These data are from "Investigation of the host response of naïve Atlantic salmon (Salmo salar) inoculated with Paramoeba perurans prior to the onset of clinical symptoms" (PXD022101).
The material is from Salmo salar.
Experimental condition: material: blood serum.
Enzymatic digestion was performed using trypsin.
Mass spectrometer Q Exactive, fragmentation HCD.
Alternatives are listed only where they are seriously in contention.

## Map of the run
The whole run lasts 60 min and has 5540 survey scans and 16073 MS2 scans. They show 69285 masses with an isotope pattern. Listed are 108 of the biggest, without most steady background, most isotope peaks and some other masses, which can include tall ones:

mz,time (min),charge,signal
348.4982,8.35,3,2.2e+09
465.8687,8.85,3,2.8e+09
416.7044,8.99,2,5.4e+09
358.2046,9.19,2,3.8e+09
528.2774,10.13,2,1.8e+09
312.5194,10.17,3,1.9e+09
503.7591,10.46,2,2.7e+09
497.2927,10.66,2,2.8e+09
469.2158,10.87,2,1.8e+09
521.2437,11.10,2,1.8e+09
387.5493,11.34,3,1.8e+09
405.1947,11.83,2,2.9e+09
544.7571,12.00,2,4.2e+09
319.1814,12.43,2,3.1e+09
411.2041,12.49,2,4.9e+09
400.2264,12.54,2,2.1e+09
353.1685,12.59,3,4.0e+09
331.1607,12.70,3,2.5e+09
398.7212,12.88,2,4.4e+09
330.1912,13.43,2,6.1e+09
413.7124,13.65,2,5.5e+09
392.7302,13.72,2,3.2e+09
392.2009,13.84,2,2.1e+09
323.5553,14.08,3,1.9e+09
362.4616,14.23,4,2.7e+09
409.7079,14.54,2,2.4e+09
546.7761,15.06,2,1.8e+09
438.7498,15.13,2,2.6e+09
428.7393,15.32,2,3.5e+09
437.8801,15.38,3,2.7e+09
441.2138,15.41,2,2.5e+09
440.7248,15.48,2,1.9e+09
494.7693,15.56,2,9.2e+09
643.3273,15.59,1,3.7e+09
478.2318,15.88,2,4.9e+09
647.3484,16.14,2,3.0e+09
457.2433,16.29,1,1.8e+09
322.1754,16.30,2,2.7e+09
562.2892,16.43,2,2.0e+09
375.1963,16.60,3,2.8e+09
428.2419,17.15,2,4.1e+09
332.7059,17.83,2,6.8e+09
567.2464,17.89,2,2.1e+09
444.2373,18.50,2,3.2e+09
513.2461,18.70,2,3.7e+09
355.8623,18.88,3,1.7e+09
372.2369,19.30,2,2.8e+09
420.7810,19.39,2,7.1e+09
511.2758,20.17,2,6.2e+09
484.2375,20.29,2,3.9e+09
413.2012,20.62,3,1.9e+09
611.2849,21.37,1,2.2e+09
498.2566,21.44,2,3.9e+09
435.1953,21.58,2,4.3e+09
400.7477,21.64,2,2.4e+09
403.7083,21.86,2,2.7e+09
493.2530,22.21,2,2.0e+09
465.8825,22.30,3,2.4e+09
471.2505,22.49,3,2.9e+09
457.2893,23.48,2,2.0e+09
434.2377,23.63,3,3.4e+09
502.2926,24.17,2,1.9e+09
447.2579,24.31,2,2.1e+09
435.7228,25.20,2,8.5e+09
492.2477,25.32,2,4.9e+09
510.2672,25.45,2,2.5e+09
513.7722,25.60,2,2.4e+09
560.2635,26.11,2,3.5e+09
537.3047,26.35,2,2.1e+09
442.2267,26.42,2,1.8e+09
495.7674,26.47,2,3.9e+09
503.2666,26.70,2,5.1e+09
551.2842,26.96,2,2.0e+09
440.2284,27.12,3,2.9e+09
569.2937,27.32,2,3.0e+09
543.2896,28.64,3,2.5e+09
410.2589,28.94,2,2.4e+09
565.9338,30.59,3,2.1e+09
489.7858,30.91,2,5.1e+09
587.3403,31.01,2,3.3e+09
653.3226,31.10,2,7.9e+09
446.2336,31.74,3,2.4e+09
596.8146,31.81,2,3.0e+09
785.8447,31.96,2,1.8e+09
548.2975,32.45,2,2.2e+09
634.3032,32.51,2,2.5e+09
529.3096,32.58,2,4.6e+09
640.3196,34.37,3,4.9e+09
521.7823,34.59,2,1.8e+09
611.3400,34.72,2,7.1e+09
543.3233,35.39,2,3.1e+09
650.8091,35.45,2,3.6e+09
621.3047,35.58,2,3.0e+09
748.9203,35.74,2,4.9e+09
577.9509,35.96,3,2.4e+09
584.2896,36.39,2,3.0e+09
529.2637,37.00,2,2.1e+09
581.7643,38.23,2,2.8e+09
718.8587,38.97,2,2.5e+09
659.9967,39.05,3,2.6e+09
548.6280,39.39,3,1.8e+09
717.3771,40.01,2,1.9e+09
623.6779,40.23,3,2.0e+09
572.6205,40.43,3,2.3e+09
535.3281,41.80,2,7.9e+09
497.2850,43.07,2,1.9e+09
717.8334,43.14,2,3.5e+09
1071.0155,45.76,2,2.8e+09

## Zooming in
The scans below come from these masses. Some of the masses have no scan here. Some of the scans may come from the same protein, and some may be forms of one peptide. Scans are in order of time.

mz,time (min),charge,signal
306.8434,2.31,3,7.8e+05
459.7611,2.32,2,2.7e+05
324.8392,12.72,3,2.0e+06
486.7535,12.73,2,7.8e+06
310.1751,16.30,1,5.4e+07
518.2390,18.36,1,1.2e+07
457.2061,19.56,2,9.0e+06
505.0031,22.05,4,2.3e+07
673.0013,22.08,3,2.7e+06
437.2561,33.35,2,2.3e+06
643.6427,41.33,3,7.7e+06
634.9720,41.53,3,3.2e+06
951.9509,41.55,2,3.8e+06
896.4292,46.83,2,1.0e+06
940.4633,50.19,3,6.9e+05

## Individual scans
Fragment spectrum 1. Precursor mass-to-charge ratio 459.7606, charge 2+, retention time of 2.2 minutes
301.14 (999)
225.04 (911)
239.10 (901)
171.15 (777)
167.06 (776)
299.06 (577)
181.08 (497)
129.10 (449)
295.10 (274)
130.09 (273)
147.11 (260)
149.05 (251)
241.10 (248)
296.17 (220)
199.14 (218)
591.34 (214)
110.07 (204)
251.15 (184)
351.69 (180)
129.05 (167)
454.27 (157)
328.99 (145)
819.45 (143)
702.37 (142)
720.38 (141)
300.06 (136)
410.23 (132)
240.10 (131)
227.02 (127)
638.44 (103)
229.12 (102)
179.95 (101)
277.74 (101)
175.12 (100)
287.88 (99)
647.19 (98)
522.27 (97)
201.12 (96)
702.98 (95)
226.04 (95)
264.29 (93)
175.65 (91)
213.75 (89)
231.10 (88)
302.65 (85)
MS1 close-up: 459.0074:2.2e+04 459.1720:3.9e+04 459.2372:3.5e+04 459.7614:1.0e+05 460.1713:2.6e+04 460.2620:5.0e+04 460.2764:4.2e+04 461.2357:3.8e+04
Putative peptide: VVEHGHIK, probability 0.99
Source protein: Transcobalamin-2 (TCO2, C0H8M3)
Labelled peaks: {"imm. H": 110.07, "y(1)-H2O": 129.10, "y(1)-NH3": 130.09, "y(1)": 147.11, "a(2)": 171.15, "b(2)": 199.14, "y(5)^2+": 296.17, "y(6)-H2O^2+": 351.69, "y(7)^2+": 410.23, "y(4)": 454.27, "b(5)": 522.27, "y(5)": 591.34, "y(6)-H2O": 702.37, "y(6)": 720.38, "y(7)": 819.45}

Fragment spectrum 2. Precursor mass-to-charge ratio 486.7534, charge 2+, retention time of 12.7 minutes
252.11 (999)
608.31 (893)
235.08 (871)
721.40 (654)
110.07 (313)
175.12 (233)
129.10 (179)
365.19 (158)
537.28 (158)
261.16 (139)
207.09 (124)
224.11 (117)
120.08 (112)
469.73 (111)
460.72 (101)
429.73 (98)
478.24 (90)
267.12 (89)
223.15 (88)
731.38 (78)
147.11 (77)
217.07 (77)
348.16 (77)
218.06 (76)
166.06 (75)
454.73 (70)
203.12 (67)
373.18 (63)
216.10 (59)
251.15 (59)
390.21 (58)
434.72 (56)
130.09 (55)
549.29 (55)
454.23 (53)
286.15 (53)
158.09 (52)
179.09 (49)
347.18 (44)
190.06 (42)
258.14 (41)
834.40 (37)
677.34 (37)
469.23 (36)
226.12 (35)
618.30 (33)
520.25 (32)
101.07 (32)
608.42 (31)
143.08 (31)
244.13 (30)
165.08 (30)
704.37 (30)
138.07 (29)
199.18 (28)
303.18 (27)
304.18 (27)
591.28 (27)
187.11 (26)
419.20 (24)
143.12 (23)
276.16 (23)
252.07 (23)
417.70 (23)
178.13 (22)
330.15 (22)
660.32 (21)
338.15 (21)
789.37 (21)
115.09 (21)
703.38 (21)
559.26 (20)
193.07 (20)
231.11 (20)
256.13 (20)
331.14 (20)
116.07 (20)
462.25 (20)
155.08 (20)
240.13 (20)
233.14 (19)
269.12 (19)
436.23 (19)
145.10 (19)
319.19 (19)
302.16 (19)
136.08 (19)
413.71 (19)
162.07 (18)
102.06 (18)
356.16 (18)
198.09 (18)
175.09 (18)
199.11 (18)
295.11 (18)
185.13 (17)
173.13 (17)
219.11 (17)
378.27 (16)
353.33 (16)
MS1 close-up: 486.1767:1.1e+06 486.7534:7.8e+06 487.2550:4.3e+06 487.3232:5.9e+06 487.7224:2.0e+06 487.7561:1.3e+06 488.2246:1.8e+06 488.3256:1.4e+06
Putative peptide: NHIAFSQR, probability 0.99
Source protein: Transcobalamin-2 (TCO2, C0H8M3)
Labelled peaks: {"imm. Q": 101.07, "imm. H": 110.07, "imm. F": 120.08, "y(1)-NH3": 158.09, "y(1)": 175.12, "internal IA": 185.13, "internal SQ-H2O": 198.09, "internal SQ": 216.10, "internal AF": 219.11, "internal HI-CO": 223.15, "a(2)": 224.11, "b(2)-NH3": 235.08, "internal HI": 251.15, "b(2)": 252.11, "y(2)-NH3": 286.15, "y(2)": 303.18, "b(3)-H2O": 347.18, "b(3)-NH3": 348.16, "b(3)": 365.19, "y(3)-NH3": 373.18, "y(3)": 390.21, "b(4)-NH3": 419.20, "y(7)^2+": 429.73, "b(4)": 436.23, "p-NH3^2+": 478.24, "y(4)-NH3": 520.25, "y(4)": 537.28, "y(5)-NH3": 591.28, "y(5)": 608.31, "y(6)-NH3": 704.37, "y(6)": 721.40}

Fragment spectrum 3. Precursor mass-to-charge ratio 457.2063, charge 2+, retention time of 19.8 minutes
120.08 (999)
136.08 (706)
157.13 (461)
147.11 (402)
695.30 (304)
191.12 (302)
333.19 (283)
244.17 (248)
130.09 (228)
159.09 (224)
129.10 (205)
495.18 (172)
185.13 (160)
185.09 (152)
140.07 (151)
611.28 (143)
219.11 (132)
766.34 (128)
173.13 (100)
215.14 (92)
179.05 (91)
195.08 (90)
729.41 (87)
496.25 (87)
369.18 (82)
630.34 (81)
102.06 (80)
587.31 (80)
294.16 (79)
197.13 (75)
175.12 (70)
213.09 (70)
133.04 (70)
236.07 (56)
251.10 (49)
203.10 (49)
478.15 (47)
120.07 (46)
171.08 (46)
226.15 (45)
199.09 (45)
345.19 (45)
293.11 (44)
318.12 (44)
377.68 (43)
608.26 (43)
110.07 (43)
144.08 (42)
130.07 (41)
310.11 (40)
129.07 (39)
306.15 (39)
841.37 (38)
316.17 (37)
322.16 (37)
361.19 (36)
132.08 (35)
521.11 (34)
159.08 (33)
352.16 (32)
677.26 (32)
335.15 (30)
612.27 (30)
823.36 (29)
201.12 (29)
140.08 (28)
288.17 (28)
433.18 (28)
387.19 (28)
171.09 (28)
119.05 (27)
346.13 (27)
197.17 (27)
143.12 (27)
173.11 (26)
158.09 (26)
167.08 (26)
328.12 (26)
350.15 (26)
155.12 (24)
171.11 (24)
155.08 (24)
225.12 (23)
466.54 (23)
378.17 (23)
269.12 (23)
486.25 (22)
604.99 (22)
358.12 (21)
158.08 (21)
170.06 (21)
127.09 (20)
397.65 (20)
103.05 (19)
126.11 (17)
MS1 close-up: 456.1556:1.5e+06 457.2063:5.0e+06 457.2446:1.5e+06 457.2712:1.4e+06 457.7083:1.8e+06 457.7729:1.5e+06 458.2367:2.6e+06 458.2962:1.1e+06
Putative peptide: FASLC(cam)C(cam)R, probability 0.99
Source protein: a variant or close relative of Ladderlectin (LOC106590962, A0ABM3EDF1)
Labelled peaks: {"imm. F": 120.08, "imm. C(cam)": 133.04, "y(1)-NH3": 158.09, "y(1)": 175.12, "a(2)": 191.12, "b(2)": 219.11, "b(3)": 306.15, "y(2)-NH3": 318.12, "y(2)": 335.15, "y(3)-NH3": 478.15, "y(3)": 495.18, "y(4)": 608.26, "y(5)": 695.30, "y(6)": 766.34}

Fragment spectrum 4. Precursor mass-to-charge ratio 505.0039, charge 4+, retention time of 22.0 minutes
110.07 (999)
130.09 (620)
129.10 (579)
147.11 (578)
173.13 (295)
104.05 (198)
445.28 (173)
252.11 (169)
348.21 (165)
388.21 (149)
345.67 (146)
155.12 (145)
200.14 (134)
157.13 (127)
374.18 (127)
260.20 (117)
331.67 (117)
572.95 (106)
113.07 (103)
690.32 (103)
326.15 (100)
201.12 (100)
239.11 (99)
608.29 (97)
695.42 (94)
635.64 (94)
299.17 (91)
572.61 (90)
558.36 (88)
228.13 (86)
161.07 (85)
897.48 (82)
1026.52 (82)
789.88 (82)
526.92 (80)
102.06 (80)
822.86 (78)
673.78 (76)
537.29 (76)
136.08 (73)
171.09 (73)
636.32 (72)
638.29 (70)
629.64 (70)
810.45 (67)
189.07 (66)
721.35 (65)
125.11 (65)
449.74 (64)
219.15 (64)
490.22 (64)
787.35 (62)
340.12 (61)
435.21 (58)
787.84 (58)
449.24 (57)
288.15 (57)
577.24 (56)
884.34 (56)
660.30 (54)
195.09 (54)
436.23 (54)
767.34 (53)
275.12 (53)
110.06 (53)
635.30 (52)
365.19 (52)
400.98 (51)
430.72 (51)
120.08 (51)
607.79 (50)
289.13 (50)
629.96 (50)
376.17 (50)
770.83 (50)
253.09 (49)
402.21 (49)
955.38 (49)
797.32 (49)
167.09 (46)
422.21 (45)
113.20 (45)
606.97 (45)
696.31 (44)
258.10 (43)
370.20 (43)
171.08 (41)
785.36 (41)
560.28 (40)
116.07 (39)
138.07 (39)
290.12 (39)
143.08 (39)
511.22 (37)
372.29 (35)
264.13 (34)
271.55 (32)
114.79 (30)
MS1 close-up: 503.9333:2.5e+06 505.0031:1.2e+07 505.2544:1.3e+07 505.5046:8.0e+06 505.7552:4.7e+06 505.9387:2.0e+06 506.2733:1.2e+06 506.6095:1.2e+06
Putative peptide: LSTHHNLGMESDHLNALK, probability 0.99
Source protein: Transcobalamin-2 (TCO2, C0H8M3)
Labelled peaks: {"imm. E": 102.06, "imm. M": 104.05, "imm. H": 110.07, "y(1)-H2O": 129.10, "y(1)-NH3": 130.09, "y(1)": 147.11, "internal GM-CO": 161.07, "a(2)": 173.13, "internal GM": 189.07, "internal NL-CO": 200.14, "b(2)": 201.12, "internal NL": 228.13, "internal TH": 239.11, "internal HN": 252.11, "internal DH": 253.09, "y(2)": 260.20, "internal HH": 275.12, "internal LNA": 299.17, "internal STH": 326.15, "internal SDH": 340.12, "b(6)^2+": 345.67, "y(6)^2+": 348.21, "internal HNL": 365.19, "b(10)^3+": 374.18, "b(7)^2+": 402.21, "b(8)-NH3^2+": 422.21, "b(8)^2+": 430.72, "internal HLNA": 436.23, "y(4)": 445.28, "y(8)^2+": 449.24, "y(8)^2+ isotope": 449.74, "y(14)^3+": 526.92, "y(5)": 558.36, "y(15)^3+": 572.61, "y(15)^3+ isotope": 572.95, "y(11)^2+": 607.79, "y(17)^3+": 635.30, "y(17)^3+ isotope": 635.64, "b(6)": 690.32, "y(6)": 695.42, "y(13)^2+": 721.35, "y(14)^2+": 789.88, "y(7)": 810.45, "y(8)": 897.48, "y(9)": 1026.52}

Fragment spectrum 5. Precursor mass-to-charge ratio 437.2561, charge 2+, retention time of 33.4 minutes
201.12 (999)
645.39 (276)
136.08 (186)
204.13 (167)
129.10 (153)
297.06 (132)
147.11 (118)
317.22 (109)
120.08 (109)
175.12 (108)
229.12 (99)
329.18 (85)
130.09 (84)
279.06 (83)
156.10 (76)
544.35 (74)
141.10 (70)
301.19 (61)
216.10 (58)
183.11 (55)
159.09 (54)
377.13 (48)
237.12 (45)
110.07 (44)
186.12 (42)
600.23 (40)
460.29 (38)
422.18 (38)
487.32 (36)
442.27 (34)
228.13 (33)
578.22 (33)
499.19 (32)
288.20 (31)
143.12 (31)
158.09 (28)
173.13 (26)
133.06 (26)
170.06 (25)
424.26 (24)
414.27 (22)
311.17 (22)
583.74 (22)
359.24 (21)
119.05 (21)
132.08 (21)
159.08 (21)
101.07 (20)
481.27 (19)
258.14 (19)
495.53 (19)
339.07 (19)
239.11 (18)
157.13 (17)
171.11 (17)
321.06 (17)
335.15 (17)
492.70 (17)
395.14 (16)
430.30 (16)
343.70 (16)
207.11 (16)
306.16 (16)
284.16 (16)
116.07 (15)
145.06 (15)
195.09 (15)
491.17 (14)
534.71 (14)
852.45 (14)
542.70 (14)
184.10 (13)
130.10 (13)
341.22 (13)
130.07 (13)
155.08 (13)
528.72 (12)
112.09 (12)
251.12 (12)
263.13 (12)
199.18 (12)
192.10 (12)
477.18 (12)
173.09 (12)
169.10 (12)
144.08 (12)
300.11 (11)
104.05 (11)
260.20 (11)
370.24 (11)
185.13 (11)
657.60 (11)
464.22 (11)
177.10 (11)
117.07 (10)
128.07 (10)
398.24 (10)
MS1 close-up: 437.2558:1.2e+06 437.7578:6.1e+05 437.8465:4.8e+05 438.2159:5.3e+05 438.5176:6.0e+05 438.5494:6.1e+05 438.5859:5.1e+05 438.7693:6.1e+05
Putative peptide: DITGGLLGK, probability 0.99
Source protein: Sushi domain-containing protein 2 (LOC106568204, A0A1S3LTC3)
Labelled peaks: {"y(1)-H2O": 129.10, "y(1)-NH3": 130.09, "internal GL-CO": 143.12, "y(1)": 147.11, "internal TG": 159.08, "internal GL": 171.11, "y(2)-H2O": 186.12, "a(2)": 201.12, "y(2)": 204.13, "internal TGG": 216.10, "internal GGL": 228.13, "b(2)": 229.12, "y(3)": 317.22, "internal ITGG": 329.18, "internal GGLL": 341.22, "y(4)": 430.30, "y(5)": 487.32, "y(6)": 544.35, "y(7)": 645.39}

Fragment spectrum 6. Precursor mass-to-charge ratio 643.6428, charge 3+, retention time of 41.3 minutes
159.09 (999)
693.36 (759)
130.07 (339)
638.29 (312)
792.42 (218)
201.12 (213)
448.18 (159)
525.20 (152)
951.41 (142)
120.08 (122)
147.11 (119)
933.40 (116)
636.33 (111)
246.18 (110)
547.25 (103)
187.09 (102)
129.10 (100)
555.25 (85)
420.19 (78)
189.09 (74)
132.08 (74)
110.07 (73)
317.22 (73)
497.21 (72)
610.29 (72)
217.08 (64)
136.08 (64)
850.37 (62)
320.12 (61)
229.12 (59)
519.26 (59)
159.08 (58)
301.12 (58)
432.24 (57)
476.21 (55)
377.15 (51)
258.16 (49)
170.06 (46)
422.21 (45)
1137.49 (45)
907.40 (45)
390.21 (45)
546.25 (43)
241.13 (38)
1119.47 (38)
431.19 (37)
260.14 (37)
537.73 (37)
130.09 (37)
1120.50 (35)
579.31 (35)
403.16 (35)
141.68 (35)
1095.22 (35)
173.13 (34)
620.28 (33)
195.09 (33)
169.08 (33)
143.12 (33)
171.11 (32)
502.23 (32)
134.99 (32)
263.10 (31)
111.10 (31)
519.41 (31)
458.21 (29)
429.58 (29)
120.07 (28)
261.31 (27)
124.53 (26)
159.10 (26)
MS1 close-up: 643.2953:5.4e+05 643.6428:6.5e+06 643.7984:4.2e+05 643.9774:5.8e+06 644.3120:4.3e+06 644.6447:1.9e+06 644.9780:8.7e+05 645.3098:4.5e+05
Putative peptide: DTNGHLPDTWVGGFDAVK, probability 0.99
Source protein: Ladderlectin (LOC106590962, A0ABM3EDF1)
Labelled peaks: {"imm. H": 110.07, "imm. F": 120.08, "y(1)-H2O": 129.10, "y(1)-NH3": 130.09, "y(1)": 147.11, "imm. W": 159.09, "a(2)": 189.09, "internal GH": 195.09, "b(2)": 217.08, "y(2)": 246.18, "internal FD": 263.10, "y(3)": 317.22, "internal GFD": 320.12, "internal GGFD": 377.15, "internal DTW": 403.16, "internal NGHL": 422.21, "y(4)": 432.24, "b(9)^2+": 476.21, "a(5)": 497.21, "internal DTWV": 502.23, "b(5)": 525.20, "y(5)": 579.31, "b(6)-H2O": 620.28, "y(6)": 636.33, "b(6)": 638.29, "y(7)": 693.36, "y(8)": 792.42, "b(8)": 850.37, "b(9)-H2O": 933.40, "b(9)": 951.41, "b(10)": 1137.49}

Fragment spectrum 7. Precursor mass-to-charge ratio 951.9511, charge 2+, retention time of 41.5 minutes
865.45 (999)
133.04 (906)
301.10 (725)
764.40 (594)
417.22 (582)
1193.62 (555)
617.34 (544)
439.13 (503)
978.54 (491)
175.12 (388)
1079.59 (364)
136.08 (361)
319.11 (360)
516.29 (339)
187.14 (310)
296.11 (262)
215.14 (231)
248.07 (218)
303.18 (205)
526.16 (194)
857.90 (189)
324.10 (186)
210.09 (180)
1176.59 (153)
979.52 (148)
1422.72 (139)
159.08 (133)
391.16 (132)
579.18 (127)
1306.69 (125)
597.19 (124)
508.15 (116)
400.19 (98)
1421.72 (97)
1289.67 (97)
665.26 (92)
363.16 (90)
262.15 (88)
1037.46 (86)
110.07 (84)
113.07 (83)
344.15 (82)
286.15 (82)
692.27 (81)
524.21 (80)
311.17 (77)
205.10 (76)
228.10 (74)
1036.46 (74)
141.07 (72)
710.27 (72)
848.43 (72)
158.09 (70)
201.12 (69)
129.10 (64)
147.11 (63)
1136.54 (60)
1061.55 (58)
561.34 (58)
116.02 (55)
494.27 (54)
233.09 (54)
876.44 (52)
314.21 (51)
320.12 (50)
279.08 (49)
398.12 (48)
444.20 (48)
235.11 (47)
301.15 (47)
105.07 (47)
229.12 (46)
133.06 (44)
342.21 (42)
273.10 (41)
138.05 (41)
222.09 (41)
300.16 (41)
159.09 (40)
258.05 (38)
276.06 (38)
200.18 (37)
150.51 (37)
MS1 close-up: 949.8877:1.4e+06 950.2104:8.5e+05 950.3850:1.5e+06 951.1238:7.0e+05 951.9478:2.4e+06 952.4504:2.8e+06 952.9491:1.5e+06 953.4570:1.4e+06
Putative peptide: ASC(cam)YDLNTLTFTVNQR, probability 0.99
Source protein: Transcobalamin-2 (TCO2, C0H8M3)
Labelled peaks: {"imm. C(cam)": 133.04, "imm. Y": 136.08, "b(2)-H2O": 141.07, "y(1)-NH3": 158.09, "b(2)": 159.08, "y(1)": 175.12, "internal TL-CO": 187.14, "internal TV": 201.12, "internal TL": 215.14, "internal DL": 229.12, "internal SC(cam)": 248.07, "y(2)-NH3": 286.15, "internal C(cam)Y-CO": 296.11, "b(3)-H2O": 301.10, "y(2)": 303.18, "b(3)": 319.11, "internal C(cam)Y": 324.10, "y(3)-NH3": 400.19, "y(3)": 417.22, "internal C(cam)YD": 439.13, "y(4)": 516.29, "internal SC(cam)YD": 526.16, "b(5)-H2O": 579.18, "b(5)": 597.19, "y(5)": 617.34, "b(6)-H2O": 692.27, "b(6)": 710.27, "y(6)": 764.40, "y(7)-NH3": 848.43, "y(7)": 865.45, "y(8)": 978.54, "y(9)": 1079.59, "y(10)-NH3": 1176.59, "y(10)": 1193.62, "y(11)-NH3": 1289.67, "y(11)": 1306.69, "y(12)": 1421.72, "y(12) isotope": 1422.72}

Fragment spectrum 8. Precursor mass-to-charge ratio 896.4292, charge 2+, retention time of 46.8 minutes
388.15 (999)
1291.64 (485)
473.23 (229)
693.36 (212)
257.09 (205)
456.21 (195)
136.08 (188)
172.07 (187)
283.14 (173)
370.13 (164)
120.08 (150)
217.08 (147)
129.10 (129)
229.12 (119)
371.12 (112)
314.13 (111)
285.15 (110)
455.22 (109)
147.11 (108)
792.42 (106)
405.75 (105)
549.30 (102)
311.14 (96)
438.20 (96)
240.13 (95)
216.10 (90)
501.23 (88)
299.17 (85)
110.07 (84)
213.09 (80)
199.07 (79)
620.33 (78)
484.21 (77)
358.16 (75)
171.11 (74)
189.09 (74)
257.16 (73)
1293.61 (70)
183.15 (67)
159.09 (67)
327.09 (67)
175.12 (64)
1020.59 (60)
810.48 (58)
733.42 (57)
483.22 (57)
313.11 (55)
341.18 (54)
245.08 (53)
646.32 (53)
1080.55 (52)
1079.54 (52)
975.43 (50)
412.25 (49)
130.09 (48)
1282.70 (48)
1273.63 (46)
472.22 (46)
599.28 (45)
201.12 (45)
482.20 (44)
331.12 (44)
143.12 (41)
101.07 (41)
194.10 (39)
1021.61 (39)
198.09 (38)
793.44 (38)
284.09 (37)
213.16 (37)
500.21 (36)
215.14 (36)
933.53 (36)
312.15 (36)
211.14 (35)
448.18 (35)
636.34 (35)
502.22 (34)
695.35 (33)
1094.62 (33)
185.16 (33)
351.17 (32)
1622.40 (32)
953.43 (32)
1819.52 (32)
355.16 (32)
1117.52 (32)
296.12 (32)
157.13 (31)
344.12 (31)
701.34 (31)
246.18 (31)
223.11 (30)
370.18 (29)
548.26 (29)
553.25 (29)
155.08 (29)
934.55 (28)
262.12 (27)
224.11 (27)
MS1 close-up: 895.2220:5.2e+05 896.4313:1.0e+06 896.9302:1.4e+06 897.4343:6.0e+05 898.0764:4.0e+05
Putative peptide: DTNGIPDTWVGGFDAVK, probability 0.99
Source protein: a variant or close relative of Ladderlectin (LOC106590962, A0ABM3EDF1)
Labelled peaks: {"imm. F": 120.08, "y(1)-H2O": 129.10, "y(1)-NH3": 130.09, "y(1)": 147.11, "imm. W": 159.09, "a(2)": 189.09, "b(2)-H2O": 199.07, "b(2)": 217.08, "y(2)": 246.18, "internal GGF": 262.12, "internal NGI": 285.15, "internal PDT-H2O": 296.12, "b(3)-H2O": 313.11, "internal PDT": 314.13, "b(3)": 331.12, "b(4)-H2O": 370.13, "b(4)-NH3": 371.12, "b(4)": 388.15, "a(5)": 473.23, "b(5)-H2O": 483.22, "b(5)-NH3": 484.21, "internal PDTW": 500.21, "b(5)": 501.23, "internal PDTWV": 599.28, "y(6)": 636.34, "y(12)^2+": 646.32, "y(7)": 693.36, "y(8)": 792.42, "y(10)": 1079.54, "y(10) isotope": 1080.55, "y(12)-H2O": 1273.63, "y(12)": 1291.64}

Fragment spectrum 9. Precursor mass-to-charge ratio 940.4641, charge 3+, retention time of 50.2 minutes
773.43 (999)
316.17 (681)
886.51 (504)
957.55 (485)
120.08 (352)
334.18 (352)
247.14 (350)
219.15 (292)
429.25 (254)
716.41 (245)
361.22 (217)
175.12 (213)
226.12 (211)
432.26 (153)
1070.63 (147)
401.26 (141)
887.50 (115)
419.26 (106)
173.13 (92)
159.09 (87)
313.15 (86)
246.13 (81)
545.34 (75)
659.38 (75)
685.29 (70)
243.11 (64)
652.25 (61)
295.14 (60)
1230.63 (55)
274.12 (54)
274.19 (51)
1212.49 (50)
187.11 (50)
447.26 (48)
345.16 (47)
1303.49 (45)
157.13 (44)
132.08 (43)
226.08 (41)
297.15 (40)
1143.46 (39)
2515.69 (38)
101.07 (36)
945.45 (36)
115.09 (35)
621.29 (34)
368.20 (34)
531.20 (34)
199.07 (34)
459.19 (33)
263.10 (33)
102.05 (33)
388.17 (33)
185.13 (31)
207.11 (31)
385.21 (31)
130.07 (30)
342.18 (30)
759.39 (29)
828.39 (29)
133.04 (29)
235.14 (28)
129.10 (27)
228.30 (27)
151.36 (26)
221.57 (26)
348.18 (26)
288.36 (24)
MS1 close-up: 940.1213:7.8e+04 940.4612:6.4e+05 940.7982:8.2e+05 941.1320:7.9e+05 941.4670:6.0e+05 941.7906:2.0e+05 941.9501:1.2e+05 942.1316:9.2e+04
Putative peptide: FVSIPQSWADSEQNC(cam)LALGGNLASVR, probability 0.99
Source protein: Ladderlectin (LOC106590962, A0ABM3EDF1)
Labelled peaks: {"imm. Q": 101.07, "imm. E": 102.05, "imm. F": 120.08, "imm. C(cam)": 133.04, "internal LA-CO": 157.13, "imm. W": 159.09, "y(1)": 175.12, "internal LA": 185.13, "internal VS": 187.11, "a(2)": 219.15, "internal PQ": 226.12, "internal QN": 243.11, "internal C(cam)L-CO": 246.13, "b(2)": 247.14, "internal C(cam)L": 274.12, "y(2)": 274.19, "internal PQS-H2O": 295.14, "internal PQS": 313.15, "b(3)-H2O": 316.17, "b(3)": 334.18, "internal LGGN": 342.18, "internal SWA": 345.16, "y(3)": 361.22, "internal NC(cam)L": 388.17, "a(4)": 419.26, "b(4)-H2O": 429.25, "y(4)": 432.26, "b(4)": 447.26, "y(5)": 545.34, "y(6)": 659.38, "internal PQSWAD": 685.29, "y(7)": 716.41, "y(8)": 773.43, "y(9)": 886.51, "y(10)": 957.55, "y(11)": 1070.63}

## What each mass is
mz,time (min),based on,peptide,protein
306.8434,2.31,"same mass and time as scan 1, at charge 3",VVEHGHIK,TCO2
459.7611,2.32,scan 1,VVEHGHIK,TCO2
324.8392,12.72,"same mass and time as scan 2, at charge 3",NHIAFSQR,TCO2
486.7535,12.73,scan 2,NHIAFSQR,TCO2
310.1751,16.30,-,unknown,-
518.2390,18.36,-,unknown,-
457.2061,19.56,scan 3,FASLC(cam)C(cam)R,a variant or close relative of Ladderlectin (A0ABM3EDF1)
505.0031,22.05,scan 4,LSTHHNLGMESDHLNALK,TCO2
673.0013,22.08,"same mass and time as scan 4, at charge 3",LSTHHNLGMESDHLNALK,TCO2
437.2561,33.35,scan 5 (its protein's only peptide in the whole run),DITGGLLGK,Sushi domain-containing protein 2 (A0A1S3LTC3) (rests on one peptide)
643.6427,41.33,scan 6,DTNGHLPDTWVGGFDAVK,Ladderlectin (A0ABM3EDF1)
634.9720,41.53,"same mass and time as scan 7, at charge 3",ASC(cam)YDLNTLTFTVNQR,TCO2
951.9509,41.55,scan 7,ASC(cam)YDLNTLTFTVNQR,TCO2
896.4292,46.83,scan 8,DTNGIPDTWVGGFDAVK,a variant or close relative of Ladderlectin (A0ABM3EDF1)
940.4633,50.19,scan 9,FVSIPQSWADSEQNC(cam)LALGGNLASVR,Ladderlectin (A0ABM3EDF1)

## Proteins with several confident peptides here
- Scans 1, 2, 4 and 7: 4 peptides of Transcobalamin-2 (TCO2, C0H8M3). These scans cover residues 58-75, 105-120, 137-144 and 177-184 of its 426 residues.
- Scans 3, 6, 8 and 9: 4 peptides of Ladderlectin (LOC106590962, A0ABM3EDF1) or of its close relatives.